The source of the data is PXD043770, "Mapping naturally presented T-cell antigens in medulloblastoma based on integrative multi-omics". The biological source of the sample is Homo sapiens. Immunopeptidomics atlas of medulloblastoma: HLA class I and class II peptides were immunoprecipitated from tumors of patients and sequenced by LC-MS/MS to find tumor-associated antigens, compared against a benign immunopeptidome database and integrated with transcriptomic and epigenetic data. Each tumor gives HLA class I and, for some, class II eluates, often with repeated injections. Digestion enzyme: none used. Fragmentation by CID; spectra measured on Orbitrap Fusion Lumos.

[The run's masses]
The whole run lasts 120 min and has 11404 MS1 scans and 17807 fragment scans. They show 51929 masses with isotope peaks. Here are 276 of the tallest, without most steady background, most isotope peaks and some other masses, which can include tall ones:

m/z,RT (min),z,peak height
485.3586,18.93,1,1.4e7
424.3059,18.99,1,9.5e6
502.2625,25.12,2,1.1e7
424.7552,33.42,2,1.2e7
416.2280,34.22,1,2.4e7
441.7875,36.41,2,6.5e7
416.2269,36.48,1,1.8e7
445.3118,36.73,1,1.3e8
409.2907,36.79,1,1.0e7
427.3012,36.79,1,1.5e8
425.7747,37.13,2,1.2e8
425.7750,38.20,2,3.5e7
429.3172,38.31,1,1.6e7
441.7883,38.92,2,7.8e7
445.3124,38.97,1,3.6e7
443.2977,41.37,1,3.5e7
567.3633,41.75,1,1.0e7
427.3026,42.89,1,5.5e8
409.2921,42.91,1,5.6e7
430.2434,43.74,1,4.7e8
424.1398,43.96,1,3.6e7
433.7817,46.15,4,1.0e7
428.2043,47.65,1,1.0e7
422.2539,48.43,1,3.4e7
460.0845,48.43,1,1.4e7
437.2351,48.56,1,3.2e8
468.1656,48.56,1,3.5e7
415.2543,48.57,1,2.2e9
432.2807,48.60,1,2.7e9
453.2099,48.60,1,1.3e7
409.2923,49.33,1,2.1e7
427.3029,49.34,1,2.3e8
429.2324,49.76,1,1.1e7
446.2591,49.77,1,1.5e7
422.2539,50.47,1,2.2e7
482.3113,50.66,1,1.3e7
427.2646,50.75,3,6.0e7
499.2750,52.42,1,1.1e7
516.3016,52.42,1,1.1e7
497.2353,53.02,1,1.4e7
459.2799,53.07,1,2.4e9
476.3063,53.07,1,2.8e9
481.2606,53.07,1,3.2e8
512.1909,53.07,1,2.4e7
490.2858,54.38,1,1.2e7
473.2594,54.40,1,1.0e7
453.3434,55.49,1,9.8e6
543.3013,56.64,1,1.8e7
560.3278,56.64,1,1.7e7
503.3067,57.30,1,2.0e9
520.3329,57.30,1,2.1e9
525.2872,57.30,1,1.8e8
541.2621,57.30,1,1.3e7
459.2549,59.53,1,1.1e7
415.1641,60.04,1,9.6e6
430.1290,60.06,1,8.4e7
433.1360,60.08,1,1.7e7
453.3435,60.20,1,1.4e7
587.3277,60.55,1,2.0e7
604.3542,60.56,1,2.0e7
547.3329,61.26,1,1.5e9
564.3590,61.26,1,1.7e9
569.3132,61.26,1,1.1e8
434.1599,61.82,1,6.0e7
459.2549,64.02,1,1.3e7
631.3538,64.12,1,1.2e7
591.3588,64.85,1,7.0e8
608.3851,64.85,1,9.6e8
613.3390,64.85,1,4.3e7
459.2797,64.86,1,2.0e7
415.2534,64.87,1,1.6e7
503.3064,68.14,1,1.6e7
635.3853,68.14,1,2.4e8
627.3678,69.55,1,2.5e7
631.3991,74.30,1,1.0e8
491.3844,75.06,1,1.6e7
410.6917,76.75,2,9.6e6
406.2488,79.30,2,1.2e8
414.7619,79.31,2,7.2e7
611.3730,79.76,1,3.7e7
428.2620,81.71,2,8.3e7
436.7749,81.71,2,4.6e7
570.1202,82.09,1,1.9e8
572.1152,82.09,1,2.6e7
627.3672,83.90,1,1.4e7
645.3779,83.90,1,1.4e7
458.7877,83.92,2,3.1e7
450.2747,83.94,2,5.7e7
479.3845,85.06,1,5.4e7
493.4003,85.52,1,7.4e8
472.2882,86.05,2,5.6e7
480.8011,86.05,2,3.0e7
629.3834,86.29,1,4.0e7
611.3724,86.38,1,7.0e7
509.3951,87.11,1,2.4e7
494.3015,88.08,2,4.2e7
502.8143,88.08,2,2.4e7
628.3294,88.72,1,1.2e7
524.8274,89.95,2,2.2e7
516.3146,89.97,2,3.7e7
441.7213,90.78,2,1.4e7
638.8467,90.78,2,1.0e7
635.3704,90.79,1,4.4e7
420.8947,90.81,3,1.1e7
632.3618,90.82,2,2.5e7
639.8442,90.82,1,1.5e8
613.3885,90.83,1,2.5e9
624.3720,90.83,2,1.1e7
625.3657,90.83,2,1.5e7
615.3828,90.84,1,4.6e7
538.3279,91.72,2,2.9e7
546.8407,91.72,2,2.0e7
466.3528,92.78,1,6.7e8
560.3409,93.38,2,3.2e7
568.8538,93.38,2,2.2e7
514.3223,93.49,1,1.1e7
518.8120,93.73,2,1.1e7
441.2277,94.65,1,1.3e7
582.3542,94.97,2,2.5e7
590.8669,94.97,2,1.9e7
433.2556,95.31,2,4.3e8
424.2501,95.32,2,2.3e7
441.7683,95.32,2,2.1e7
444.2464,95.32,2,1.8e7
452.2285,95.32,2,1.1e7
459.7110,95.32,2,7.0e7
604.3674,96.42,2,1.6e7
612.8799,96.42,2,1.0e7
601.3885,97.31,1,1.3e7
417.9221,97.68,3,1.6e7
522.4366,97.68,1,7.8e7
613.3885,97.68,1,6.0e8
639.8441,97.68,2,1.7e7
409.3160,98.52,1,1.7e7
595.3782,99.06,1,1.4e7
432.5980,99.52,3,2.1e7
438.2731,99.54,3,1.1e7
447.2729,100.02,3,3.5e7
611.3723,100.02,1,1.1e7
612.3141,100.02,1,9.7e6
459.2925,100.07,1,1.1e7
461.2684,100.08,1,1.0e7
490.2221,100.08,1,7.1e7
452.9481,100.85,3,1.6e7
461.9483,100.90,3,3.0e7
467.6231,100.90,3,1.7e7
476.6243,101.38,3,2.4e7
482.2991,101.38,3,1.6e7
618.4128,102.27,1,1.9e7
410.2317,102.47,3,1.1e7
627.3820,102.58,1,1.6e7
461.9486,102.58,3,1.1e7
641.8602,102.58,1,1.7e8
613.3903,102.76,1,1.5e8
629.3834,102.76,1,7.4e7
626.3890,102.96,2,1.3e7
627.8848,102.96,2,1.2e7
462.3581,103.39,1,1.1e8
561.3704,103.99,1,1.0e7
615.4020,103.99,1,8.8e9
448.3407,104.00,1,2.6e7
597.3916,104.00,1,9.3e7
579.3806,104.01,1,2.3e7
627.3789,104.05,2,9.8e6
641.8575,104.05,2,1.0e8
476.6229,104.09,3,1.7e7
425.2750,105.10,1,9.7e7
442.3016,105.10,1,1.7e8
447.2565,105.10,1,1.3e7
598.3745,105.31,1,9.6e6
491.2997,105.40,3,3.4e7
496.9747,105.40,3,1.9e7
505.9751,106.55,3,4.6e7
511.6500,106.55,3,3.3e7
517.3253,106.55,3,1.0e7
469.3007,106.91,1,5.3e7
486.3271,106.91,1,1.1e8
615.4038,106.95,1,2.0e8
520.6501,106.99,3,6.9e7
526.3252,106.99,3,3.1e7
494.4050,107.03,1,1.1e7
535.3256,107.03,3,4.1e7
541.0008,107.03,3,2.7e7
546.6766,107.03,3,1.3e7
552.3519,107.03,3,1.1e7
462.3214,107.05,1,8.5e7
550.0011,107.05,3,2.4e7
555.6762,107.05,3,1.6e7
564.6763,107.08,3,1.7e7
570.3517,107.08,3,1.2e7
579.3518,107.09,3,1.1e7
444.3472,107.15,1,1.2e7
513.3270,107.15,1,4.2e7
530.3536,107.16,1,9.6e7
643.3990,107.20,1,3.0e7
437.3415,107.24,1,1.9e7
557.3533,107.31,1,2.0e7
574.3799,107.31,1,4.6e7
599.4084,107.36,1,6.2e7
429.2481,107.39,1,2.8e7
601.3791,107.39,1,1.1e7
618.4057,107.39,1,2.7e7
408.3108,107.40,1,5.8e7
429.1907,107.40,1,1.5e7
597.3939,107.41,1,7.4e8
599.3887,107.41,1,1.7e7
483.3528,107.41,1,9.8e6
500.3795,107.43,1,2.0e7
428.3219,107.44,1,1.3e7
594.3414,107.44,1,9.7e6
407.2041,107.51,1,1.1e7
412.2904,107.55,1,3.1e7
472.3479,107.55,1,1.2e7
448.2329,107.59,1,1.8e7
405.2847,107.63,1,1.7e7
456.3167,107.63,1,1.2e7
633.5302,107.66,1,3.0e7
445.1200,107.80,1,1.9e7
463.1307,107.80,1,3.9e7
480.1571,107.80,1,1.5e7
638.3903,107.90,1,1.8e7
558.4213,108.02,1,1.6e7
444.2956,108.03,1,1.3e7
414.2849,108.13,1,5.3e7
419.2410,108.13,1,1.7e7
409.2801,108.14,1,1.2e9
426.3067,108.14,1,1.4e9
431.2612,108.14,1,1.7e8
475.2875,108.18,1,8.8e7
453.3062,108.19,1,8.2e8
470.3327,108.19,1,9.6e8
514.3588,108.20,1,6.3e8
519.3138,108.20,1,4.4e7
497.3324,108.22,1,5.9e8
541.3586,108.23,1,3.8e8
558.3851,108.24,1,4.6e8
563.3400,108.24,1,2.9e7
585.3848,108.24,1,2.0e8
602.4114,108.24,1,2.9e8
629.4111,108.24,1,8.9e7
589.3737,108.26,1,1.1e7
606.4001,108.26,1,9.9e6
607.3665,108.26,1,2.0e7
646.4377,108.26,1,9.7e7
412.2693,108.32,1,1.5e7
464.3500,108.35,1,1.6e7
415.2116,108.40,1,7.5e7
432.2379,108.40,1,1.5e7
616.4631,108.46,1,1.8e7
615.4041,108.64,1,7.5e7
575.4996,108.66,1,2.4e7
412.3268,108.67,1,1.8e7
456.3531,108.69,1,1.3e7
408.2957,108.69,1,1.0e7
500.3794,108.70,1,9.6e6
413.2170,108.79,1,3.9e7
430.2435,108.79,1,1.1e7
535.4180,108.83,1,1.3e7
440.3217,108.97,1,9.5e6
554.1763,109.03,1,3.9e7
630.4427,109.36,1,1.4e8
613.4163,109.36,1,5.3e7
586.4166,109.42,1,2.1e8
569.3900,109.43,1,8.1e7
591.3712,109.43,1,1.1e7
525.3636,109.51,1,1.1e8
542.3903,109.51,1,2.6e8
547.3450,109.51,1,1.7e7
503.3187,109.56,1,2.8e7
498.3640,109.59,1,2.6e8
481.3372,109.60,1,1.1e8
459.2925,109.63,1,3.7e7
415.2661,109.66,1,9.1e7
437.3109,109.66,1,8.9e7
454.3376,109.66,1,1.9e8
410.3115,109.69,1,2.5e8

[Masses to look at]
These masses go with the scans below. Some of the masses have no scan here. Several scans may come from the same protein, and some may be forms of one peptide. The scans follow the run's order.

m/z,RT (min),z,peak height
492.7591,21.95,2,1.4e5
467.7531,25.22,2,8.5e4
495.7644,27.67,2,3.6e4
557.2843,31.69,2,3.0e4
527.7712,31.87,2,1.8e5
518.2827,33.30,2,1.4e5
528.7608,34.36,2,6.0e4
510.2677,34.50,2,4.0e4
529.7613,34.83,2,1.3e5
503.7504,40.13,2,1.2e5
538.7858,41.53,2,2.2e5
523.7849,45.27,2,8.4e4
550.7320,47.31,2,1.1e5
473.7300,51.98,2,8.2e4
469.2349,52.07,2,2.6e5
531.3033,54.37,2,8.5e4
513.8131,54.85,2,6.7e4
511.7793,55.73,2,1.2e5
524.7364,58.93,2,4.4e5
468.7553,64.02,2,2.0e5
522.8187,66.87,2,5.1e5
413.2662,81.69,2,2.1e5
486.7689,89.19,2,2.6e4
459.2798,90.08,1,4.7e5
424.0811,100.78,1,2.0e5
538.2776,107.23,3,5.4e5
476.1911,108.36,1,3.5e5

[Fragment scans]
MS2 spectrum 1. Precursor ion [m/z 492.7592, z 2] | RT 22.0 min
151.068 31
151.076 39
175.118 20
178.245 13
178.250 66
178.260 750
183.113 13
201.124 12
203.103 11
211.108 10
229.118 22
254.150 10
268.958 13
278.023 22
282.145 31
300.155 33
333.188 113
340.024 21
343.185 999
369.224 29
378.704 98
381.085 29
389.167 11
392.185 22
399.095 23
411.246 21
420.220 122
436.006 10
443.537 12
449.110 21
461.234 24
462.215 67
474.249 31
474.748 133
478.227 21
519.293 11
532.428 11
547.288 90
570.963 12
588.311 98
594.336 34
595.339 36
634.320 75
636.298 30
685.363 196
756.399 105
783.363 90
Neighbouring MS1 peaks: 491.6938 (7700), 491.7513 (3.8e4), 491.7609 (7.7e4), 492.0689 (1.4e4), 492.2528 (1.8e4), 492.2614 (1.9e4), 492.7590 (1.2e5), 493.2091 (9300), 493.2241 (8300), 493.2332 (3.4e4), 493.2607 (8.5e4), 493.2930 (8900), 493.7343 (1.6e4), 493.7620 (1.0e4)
Peak annotations: y1 (175.118), a2 (201.124), b2-18 (211.108), b2 (229.118), b3-18 (282.145), b3 (300.155), y3 (333.188), y7^2 (343.185), y8^2 (378.704), y4 (420.220), b6-18 (547.288), y6 (588.311), b7-18 (634.320), y7 (685.363), y8 (756.399)
Peptide: EVAPPASGTR
Confidence: 0.99
Could also be: nothing close

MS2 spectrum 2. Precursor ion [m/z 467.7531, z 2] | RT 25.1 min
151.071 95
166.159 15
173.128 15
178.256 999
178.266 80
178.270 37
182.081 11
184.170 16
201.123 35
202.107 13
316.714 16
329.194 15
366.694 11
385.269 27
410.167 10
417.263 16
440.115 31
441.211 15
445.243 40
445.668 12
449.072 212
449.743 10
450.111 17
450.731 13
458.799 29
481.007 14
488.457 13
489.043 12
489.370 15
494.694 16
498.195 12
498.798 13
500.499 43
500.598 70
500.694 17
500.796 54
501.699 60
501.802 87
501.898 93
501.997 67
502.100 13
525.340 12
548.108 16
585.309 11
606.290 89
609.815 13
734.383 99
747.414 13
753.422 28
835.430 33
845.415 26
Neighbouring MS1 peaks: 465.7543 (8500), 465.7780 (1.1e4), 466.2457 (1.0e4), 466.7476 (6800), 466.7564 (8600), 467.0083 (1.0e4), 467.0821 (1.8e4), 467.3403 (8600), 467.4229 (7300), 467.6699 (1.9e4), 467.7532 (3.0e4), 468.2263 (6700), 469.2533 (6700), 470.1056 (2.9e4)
Peak annotations: a2 (173.128), y1 (182.081), b2 (201.123), y4 (410.167), b5 (525.340), y6 (606.290), y7 (734.383), b8 (753.422), y8 (835.430)
Peptide: VTKPVGGNY
Confidence: 0.90
Could also be: nothing close

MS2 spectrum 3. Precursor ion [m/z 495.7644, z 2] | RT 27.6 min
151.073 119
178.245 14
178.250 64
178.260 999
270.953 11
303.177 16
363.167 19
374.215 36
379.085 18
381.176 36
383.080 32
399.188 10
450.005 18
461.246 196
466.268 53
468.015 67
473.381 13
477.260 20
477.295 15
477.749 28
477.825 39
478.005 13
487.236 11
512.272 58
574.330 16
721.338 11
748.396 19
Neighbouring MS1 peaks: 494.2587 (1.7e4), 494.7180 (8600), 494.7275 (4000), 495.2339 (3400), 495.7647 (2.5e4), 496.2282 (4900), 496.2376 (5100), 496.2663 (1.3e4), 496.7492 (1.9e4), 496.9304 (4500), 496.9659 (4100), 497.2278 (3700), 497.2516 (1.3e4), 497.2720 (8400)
Peak annotations: y2 (303.177), y3 (374.215), b4-18 (399.188), y4 (461.246), b5-18 (512.272), y5 (574.330), y7 (748.396)
Peptide: ELSSISAQR
Confidence: 0.99
Could also be: nothing close

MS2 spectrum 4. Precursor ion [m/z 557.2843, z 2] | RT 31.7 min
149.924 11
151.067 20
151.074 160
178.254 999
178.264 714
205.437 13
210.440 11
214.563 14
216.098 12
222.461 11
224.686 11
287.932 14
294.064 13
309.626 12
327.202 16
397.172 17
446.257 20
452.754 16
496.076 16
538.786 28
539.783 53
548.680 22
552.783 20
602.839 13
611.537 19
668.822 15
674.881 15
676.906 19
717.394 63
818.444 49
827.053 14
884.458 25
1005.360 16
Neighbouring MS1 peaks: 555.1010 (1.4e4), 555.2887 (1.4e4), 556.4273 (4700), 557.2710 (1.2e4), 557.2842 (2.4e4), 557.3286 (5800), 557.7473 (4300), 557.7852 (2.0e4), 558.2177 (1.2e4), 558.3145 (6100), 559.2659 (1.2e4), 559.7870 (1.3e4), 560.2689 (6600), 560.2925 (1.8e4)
Peak annotations: y3 (397.172), b6 (717.394), b7 (818.444), y7 (884.458)
Peptide: TQKM(ox)VLTNY
Confidence: 0.90
Could also be: nothing close

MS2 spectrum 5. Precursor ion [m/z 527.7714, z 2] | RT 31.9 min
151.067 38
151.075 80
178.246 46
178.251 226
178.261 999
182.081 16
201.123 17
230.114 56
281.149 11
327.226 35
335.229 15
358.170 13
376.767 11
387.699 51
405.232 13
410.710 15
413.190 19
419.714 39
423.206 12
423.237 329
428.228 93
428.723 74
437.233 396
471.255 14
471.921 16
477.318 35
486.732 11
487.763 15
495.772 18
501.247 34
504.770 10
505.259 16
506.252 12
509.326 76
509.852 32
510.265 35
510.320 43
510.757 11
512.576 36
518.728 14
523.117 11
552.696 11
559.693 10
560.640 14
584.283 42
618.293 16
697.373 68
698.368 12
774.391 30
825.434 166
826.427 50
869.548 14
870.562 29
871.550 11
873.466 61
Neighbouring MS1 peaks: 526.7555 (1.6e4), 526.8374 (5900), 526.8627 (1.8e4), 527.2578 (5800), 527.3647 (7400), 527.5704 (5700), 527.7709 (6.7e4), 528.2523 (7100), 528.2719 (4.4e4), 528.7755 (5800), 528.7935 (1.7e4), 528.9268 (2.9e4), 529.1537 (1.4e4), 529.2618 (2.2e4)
Peak annotations: y1 (182.081), b2 (230.114), y2 (281.149), b3 (358.170), b6^2 (387.699), b7-18^2 (428.228), b7-17^2 (428.723), b7^2 (437.233), b4 (471.255), precursor-64^2 (495.772), y4 (584.283), b5 (618.293), y5 (697.373), b6 (774.391), y6 (825.434), b7 (873.466)
Peptide: TQQLM(ox)RVY
Confidence: 0.99
Could also be: nothing close

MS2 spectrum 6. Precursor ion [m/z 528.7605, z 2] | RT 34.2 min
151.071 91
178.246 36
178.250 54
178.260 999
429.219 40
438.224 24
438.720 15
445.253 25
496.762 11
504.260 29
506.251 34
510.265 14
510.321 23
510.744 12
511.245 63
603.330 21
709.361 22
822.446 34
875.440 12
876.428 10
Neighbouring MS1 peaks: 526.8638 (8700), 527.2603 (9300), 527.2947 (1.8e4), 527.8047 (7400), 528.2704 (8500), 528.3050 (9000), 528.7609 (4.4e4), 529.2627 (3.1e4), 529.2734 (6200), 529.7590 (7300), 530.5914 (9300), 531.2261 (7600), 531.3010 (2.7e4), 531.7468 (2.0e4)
Peak annotations: b8-18^2 (429.219), b8^2 (438.224), precursor-64^2 (496.762), b4 (504.260), b5 (603.330), y6 (709.361), y7 (822.446), b8 (875.440)
Peptide: SM(ox)IRVGTNY
Confidence: 0.90
Could also be: nothing close

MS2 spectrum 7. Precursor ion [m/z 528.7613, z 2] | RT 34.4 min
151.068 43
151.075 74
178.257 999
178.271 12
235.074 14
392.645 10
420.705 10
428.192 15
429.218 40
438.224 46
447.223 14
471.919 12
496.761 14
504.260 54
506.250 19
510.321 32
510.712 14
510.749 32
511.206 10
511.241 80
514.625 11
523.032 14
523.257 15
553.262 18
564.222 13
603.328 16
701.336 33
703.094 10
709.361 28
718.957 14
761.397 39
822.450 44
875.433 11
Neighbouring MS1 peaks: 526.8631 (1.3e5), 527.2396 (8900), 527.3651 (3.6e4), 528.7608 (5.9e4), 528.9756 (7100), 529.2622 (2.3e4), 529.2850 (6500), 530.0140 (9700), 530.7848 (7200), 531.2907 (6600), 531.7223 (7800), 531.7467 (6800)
Same precursor as scan 6 and at about the same time. Shared peaks include scan 6's b4, b5, b8, b8^2, y6 and y7.
Peak annotations: b2 (235.074), b8-18^2 (429.218), b8^2 (438.224), precursor-64^2 (496.761), b4 (504.260), y5 (553.262), b5 (603.328), y6 (709.361), b7 (761.397), y7 (822.450), b8 (875.433)
Peptide: SM(ox)IRVGTNY
Confidence: 0.99
Could also be: nothing close

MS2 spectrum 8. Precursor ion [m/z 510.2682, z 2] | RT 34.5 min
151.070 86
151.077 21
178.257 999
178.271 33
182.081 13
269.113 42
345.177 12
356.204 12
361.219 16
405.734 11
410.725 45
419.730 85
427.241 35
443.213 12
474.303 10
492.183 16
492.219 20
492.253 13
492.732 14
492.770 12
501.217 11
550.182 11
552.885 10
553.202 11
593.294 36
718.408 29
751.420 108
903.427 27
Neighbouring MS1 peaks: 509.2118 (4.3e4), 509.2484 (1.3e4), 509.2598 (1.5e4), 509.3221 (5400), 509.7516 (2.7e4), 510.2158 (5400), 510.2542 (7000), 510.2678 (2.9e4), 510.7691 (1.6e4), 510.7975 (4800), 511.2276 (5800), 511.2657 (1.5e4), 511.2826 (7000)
Peak annotations: no ion series assigned
Peptide: unidentified

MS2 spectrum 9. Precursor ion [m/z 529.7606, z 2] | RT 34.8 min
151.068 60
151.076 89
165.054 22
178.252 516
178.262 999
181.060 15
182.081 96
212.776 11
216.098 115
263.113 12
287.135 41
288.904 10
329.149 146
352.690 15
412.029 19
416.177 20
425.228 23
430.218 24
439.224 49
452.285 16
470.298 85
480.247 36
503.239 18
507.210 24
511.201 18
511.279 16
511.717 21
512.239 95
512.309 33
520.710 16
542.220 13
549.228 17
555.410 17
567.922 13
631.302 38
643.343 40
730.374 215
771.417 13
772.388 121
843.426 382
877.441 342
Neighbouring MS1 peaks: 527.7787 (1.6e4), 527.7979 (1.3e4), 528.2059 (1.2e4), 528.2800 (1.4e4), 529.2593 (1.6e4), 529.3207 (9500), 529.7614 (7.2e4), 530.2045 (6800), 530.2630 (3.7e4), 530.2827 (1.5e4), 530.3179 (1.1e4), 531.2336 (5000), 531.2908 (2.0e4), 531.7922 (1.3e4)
Peak annotations: y1 (182.081), b2 (216.098), b3 (287.135), y2 (329.149), b4 (416.177), b8-18^2 (430.218), b8^2 (439.224), b6 (631.302), y5 (643.343), b7 (730.374), y6 (772.388), y7 (843.426), b8 (877.441)
Peptide: SQAESKVFY
Confidence: 0.99
Could also be: nothing close

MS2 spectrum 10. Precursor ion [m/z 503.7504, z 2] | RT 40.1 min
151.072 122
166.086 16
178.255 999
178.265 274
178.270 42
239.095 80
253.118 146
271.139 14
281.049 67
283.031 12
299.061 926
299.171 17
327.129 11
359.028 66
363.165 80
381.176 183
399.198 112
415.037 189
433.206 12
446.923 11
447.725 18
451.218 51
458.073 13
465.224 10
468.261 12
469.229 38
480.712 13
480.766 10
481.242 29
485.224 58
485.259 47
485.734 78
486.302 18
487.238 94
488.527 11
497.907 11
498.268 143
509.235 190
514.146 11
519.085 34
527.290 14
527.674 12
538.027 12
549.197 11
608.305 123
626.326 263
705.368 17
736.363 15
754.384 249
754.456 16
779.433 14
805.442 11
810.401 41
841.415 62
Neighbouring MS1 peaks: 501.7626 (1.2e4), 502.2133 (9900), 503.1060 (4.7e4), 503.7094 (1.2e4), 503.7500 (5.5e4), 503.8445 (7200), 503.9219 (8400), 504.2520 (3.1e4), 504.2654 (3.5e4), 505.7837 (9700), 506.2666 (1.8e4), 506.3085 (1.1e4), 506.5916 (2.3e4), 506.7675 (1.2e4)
Peak annotations: y1 (166.086), y2 (253.118), b3 (271.139), internal AQV (299.171), y4-18 (363.165), y4 (381.176), b4 (399.198), b5-17 (481.242), b5 (498.268), y5 (509.235), y6 (608.305), b6 (626.326), y7 (736.363), b8 (754.384), b9 (841.415)
Peptide: AQAQVQGASF
Confidence: 0.99
Could also be: nothing close

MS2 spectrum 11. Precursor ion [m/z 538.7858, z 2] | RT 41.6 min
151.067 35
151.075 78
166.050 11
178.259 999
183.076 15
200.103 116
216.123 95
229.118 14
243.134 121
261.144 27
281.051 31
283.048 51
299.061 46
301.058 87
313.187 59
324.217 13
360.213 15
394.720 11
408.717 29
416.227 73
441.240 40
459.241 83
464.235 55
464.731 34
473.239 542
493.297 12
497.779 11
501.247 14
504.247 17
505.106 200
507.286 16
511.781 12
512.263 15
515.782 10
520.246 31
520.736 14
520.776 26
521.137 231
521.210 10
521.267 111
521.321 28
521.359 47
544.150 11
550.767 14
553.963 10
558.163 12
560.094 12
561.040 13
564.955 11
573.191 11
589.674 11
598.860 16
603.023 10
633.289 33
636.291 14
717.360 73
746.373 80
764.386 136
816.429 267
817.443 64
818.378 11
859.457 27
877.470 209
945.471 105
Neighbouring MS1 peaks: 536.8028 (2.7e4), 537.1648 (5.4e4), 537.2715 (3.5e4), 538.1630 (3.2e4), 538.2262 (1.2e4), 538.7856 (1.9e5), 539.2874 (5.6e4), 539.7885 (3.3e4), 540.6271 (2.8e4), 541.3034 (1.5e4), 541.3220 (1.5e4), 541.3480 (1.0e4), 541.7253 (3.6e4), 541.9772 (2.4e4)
Peak annotations: b2-17 (183.076), b2 (200.103), internal VE (229.118), y2-18 (243.134), y2 (261.144), b3 (313.187), y3 (360.213), b7^2 (408.717), b8-18^2 (464.235), b8-17^2 (464.731), b8^2 (473.239), internal KEM(ox)V (504.247), y5 (636.291), b6 (717.360), y6-18 (746.373), y6 (764.386), b7 (816.429), y7-18 (859.457), y7 (877.470), b8 (945.471)
Peptide: AQIKEM(ox)VEL
Confidence: 0.99
Could also be: nothing close

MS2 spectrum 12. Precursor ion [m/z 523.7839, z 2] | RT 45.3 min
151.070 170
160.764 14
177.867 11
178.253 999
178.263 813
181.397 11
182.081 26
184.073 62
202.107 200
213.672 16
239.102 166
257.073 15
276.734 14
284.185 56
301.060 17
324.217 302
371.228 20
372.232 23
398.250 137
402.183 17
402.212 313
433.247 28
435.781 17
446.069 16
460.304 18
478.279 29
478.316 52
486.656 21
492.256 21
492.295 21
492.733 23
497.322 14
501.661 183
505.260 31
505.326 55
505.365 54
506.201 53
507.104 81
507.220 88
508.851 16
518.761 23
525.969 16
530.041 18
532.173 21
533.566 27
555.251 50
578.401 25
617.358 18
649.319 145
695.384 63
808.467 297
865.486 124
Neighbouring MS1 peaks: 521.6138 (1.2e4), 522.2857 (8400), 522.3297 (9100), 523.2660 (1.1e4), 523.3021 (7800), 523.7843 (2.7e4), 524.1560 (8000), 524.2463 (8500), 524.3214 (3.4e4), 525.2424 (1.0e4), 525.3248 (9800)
Peak annotations: y1 (182.081), y2 (239.102), b3 (398.250), b8^2 (433.247), b4-17 (478.279), y6 (649.319), b6 (695.384), b7 (808.467), b8 (865.486)
Peptide: RQIPEALGY
Confidence: 0.95
Could also be: nothing close

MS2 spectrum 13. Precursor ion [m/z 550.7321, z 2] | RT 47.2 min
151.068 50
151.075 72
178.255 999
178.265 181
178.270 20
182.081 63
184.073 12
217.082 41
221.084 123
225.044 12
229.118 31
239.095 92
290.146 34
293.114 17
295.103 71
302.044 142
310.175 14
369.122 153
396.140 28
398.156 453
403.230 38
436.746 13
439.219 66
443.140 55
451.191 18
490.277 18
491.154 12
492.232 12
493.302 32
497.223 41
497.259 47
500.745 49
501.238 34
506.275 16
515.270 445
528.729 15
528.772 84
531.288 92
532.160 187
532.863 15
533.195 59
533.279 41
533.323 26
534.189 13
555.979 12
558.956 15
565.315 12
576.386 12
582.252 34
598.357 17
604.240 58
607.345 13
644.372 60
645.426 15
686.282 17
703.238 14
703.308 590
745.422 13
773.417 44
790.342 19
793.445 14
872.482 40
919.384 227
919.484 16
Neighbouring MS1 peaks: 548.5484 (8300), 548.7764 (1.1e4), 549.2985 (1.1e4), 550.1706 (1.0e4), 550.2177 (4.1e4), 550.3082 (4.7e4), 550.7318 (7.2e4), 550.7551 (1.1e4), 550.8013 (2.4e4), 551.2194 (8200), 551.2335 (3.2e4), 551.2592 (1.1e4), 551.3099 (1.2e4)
Peak annotations: y1 (182.081), y2-18 (293.114), y3 (398.156), b4 (491.154), y4 (497.223), b5 (604.240), b6-17 (686.282), b6 (703.308), b7 (790.342), b8 (919.384)
Peptide: NM(ox)NDLVSEY
Confidence: 0.99
Could also be: nothing close

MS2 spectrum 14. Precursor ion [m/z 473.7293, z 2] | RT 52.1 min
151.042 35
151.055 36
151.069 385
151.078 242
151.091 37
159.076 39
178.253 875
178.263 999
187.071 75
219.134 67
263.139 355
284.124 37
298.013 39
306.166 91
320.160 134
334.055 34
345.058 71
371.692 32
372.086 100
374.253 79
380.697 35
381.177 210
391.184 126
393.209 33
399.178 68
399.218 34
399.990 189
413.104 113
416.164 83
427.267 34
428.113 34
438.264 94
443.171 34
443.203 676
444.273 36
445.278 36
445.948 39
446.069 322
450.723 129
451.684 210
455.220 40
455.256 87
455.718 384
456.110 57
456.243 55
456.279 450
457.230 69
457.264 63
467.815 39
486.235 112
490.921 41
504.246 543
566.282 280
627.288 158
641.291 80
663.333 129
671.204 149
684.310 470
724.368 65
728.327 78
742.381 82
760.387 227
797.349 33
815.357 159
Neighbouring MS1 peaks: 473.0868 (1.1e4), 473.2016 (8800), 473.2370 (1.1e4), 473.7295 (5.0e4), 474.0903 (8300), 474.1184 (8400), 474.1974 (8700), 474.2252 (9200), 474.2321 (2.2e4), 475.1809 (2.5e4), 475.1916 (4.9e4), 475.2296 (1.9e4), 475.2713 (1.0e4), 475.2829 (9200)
Peak annotations: a2 (159.076), b2 (187.071), y2 (219.134), b3 (284.124), y3 (306.166), b4 (381.177), y5 (566.282), b6 (641.291), y6 (663.333), b7 (728.327), y7-18 (742.381), y7 (760.387), b8-18 (797.349), b8 (815.357)
Peptide: DAPPPYSSI
Confidence: 0.99
Could also be: nothing close

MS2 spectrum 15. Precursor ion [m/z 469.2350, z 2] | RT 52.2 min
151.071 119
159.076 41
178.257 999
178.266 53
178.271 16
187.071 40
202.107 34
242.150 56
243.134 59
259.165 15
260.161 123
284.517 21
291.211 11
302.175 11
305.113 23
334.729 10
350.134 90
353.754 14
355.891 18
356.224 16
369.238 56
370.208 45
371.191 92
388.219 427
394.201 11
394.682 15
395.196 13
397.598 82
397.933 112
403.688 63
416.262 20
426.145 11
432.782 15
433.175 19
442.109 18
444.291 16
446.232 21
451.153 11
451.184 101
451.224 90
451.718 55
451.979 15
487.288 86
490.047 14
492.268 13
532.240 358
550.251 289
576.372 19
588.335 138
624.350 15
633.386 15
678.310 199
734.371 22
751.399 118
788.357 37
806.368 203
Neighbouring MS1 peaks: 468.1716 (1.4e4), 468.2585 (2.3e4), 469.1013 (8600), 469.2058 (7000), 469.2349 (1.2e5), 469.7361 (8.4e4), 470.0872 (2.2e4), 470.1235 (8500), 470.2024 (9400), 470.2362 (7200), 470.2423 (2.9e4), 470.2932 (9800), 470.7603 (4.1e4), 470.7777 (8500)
Peak annotations: a2 (159.076), b2 (187.071), y2-18 (242.150), y2-17 (243.134), y2 (260.161), b3 (350.134), y3-18 (370.208), y3-17 (371.191), y3 (388.219), b4-18 (433.175), b4 (451.184), y4 (487.288), b5-18 (532.240), b5 (550.251), y5 (588.335), b6 (678.310), y6-17 (734.371), y6 (751.399), b7-18 (788.357), b7 (806.368)
Peptide: DAYTVQQL
Confidence: 0.99
Could also be: nothing close

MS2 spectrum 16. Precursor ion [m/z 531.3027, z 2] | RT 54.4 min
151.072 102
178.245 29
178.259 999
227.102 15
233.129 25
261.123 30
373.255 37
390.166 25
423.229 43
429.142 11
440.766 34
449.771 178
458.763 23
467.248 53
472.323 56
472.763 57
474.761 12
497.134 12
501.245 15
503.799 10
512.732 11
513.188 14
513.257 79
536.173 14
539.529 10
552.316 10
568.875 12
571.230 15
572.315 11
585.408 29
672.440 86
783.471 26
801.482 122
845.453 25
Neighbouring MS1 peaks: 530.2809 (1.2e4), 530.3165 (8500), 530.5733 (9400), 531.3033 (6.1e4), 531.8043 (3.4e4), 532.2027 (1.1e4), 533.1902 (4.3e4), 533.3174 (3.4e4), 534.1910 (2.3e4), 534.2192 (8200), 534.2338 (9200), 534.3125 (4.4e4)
Peak annotations: a2 (233.129), b2 (261.123), y3 (373.255), b3 (390.166), b7^2 (423.229), y8-18^2 (440.766), y8^2 (449.771), y4 (472.323), b8^2 (472.763), y5 (585.408), y6 (672.440), y7-18 (783.471), y7 (801.482), b7 (845.453)
Peptide: YPESLVRVV
Confidence: 0.99
Could also be: nothing close

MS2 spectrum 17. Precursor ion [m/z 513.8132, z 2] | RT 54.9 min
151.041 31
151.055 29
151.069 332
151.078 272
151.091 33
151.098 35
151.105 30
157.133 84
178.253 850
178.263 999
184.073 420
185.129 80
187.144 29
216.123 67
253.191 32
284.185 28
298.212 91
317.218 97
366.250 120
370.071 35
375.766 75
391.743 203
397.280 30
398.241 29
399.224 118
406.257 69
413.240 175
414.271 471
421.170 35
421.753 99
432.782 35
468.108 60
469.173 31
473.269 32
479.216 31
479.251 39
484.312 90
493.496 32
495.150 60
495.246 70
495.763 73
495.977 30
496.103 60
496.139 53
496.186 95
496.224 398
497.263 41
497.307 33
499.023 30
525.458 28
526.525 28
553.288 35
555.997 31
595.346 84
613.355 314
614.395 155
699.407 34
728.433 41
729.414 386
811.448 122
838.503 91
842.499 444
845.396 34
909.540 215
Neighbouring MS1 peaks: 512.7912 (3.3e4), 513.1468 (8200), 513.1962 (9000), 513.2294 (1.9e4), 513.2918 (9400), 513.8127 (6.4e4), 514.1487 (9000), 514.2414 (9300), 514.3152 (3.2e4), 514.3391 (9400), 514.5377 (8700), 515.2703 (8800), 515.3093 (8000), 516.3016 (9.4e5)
Peak annotations: a2 (157.133), b2 (185.129), b3 (298.212), y3 (317.218), internal TPKA (398.241), b4 (413.240), y4 (414.271), y8^2 (421.753), y5-18 (497.307), b6-18 (595.346), b6 (613.355), y7 (729.414), b8 (838.503), y8 (842.499), b9 (909.540)
Peptide: ALLDVTPKAV
Confidence: 0.99
Could also be: nothing close

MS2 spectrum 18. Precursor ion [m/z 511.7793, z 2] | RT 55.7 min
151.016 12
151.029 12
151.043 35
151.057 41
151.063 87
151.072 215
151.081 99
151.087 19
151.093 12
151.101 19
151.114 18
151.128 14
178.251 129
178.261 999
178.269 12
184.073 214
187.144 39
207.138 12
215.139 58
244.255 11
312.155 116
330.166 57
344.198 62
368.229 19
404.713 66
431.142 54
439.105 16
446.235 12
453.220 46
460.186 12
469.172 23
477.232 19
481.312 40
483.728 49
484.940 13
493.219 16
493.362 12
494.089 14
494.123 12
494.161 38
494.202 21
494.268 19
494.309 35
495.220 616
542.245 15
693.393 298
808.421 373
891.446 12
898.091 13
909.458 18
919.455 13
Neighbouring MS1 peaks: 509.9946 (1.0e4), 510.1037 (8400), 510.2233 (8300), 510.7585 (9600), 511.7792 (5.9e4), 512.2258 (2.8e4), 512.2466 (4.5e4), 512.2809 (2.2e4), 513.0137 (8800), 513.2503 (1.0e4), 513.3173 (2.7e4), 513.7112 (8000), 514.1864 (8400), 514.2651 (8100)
Peak annotations: a2 (187.144), b2 (215.139), b3-18 (312.155), b3 (330.166), y3 (368.229), y7^2 (404.713), b8^2 (446.235), y4 (481.312), b5 (542.245), y6 (693.393), y7 (808.421), y8 (909.458)
Peptide: LTDPDIHVL
Confidence: 0.99
Could also be: nothing close

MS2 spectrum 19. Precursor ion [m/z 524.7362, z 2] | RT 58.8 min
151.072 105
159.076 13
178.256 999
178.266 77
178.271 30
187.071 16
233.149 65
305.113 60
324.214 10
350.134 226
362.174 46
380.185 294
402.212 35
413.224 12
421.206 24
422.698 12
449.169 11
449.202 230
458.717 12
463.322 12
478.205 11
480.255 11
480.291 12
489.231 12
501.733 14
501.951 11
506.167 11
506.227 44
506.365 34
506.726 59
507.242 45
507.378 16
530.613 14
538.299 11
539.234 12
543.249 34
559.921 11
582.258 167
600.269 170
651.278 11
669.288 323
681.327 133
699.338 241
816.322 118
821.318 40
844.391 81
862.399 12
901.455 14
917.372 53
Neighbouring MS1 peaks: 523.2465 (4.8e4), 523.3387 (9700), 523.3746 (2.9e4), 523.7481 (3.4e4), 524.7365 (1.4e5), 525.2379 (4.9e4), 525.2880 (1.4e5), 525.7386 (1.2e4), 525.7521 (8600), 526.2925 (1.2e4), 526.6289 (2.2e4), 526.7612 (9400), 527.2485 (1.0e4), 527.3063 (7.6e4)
Peak annotations: a2 (159.076), b2 (187.071), y2 (233.149), b3 (350.134), y3-18 (362.174), y3 (380.185), a4 (421.206), b4 (449.202), b5 (506.227), y4 (543.249), y5-18 (582.258), y5 (600.269), b6-18 (651.278), b6 (669.288), y6-18 (681.327), y6 (699.338), b7 (816.322), y7-18 (844.391), y7 (862.399), b8 (917.372)
Peptide: DAYVGYM(ox)TI
Confidence: 0.99
Could also be: nothing close

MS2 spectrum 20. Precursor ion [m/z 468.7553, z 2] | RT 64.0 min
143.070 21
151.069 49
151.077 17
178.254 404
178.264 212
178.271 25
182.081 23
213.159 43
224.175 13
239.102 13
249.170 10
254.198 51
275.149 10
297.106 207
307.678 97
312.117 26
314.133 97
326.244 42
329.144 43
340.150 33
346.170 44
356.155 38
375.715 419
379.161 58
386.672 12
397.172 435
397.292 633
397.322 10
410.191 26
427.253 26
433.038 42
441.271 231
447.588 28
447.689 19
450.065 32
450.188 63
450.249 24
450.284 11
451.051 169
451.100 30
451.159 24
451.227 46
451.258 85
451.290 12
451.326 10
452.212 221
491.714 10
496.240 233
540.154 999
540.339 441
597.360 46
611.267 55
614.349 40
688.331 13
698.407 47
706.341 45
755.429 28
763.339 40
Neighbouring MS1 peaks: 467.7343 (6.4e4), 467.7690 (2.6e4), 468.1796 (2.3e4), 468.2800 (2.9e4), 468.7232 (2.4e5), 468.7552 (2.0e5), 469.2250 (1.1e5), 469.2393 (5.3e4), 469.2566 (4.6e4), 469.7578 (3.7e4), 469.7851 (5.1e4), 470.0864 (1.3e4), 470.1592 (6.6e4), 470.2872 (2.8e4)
Peak annotations: y1 (182.081), b2 (213.159), y2 (239.102), b3 (326.244), y3 (340.150), y4-18 (379.161), y4 (397.172), b4 (441.271), y5 (496.240), b5 (540.339), b6 (597.360), y6 (611.267), b7 (698.407), y7-18 (706.341), b8 (755.429)
Peptide: VLIDVGTGY
Confidence: 0.99
Could also be: nothing close

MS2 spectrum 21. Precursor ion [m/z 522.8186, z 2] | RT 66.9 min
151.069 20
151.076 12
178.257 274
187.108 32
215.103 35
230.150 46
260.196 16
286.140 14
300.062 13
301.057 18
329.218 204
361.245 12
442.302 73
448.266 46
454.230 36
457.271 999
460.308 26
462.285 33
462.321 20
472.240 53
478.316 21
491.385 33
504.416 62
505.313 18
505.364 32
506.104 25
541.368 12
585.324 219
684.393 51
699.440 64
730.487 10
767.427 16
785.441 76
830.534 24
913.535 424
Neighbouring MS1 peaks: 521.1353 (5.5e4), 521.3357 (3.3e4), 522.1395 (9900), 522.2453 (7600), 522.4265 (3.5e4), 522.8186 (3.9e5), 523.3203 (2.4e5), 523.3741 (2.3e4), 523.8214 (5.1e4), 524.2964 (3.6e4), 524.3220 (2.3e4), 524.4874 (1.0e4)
Peak annotations: a2 (187.108), b2 (215.103), internal TK (230.150), y2 (260.196), b3 (286.140), internal VTK (329.218), y3 (361.245), y4-18 (442.302), b9-18^2 (448.266), b5-18 (454.230), b9^2 (457.271), b5 (472.240), b6 (585.324), b7 (684.393), b8-18 (767.427), b8 (785.441), y8 (830.534), b9 (913.535)
Peptide: DVASVIVTKL
Confidence: 0.99
Could also be: nothing close

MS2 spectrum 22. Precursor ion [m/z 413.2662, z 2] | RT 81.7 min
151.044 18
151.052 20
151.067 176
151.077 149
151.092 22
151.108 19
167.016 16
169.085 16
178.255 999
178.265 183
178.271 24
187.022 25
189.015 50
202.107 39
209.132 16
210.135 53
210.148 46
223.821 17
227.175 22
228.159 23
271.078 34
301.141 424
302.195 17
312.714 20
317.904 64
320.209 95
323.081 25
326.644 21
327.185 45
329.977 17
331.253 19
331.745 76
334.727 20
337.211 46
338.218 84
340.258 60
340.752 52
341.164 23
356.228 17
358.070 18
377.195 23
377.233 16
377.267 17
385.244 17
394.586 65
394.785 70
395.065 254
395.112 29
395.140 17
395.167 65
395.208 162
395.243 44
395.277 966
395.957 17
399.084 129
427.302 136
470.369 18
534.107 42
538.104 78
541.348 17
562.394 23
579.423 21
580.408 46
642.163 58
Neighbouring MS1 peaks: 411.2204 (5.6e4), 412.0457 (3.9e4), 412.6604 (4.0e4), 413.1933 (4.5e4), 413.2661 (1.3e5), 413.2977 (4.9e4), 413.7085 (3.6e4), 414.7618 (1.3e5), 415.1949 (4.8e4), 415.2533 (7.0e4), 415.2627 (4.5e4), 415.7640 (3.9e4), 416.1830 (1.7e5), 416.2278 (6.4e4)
Peak annotations: no ion series assigned
Peptide: unknown

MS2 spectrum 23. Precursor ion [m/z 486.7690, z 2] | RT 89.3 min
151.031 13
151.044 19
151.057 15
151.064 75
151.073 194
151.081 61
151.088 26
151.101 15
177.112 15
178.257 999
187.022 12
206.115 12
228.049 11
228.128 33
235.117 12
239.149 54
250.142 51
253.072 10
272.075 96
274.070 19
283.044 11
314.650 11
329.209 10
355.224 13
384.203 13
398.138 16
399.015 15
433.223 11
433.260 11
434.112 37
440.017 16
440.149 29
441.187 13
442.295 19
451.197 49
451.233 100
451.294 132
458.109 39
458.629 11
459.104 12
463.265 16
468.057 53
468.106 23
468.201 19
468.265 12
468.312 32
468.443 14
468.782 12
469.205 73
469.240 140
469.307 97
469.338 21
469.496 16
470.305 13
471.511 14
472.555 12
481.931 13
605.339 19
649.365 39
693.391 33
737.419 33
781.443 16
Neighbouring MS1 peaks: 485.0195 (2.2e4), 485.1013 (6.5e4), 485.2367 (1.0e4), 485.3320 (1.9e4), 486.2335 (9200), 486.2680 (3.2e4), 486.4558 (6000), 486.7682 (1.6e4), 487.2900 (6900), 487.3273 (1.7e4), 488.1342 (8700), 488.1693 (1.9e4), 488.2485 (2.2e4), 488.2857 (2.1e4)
Peak annotations: no ion series assigned
Peptide: no confident match

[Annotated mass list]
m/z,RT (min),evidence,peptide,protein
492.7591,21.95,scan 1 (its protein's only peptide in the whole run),EVAPPASGTR,SH3GLB2 (rests on one peptide)
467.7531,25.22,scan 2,VTKPVGGNY,EIF3CL (or a close relative)
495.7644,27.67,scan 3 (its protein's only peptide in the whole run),ELSSISAQR,SHANK3 (rests on one peptide)
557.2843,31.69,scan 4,TQKM(ox)VLTNY,ERBIN
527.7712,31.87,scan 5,TQQLM(ox)RVY,EHD2 (or a close relative)
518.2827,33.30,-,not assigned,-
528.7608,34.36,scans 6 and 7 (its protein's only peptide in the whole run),SM(ox)IRVGTNY,RCOR2 (rests on one peptide)
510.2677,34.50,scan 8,not assigned,-
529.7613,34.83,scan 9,SQAESKVFY,YWHAZ
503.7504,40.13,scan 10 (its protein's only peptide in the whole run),AQAQVQGASF,TDRP (rests on one peptide)
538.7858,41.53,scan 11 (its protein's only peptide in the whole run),AQIKEM(ox)VEL,VCP (rests on one peptide)
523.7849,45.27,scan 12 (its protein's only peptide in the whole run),RQIPEALGY,TTC7B (rests on one peptide)
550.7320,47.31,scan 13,NM(ox)NDLVSEY,TUBB (or a close relative)
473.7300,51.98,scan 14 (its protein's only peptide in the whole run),DAPPPYSSI,NDFIP1 (rests on one peptide)
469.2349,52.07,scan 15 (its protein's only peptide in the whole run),DAYTVQQL,CUL1 (rests on one peptide)
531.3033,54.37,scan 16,YPESLVRVV,PNPLA6
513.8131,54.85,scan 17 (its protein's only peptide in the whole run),ALLDVTPKAV,TJP2 (rests on one peptide)
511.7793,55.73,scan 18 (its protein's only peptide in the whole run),LTDPDIHVL,WDR7 (rests on one peptide)
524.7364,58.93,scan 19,DAYVGYM(ox)TI,FBXO11
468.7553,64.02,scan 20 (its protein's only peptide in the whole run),VLIDVGTGY,PFDN5 (rests on one peptide)
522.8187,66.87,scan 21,DVASVIVTKL,SRP54
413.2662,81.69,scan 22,not assigned,-
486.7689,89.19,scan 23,not assigned,-
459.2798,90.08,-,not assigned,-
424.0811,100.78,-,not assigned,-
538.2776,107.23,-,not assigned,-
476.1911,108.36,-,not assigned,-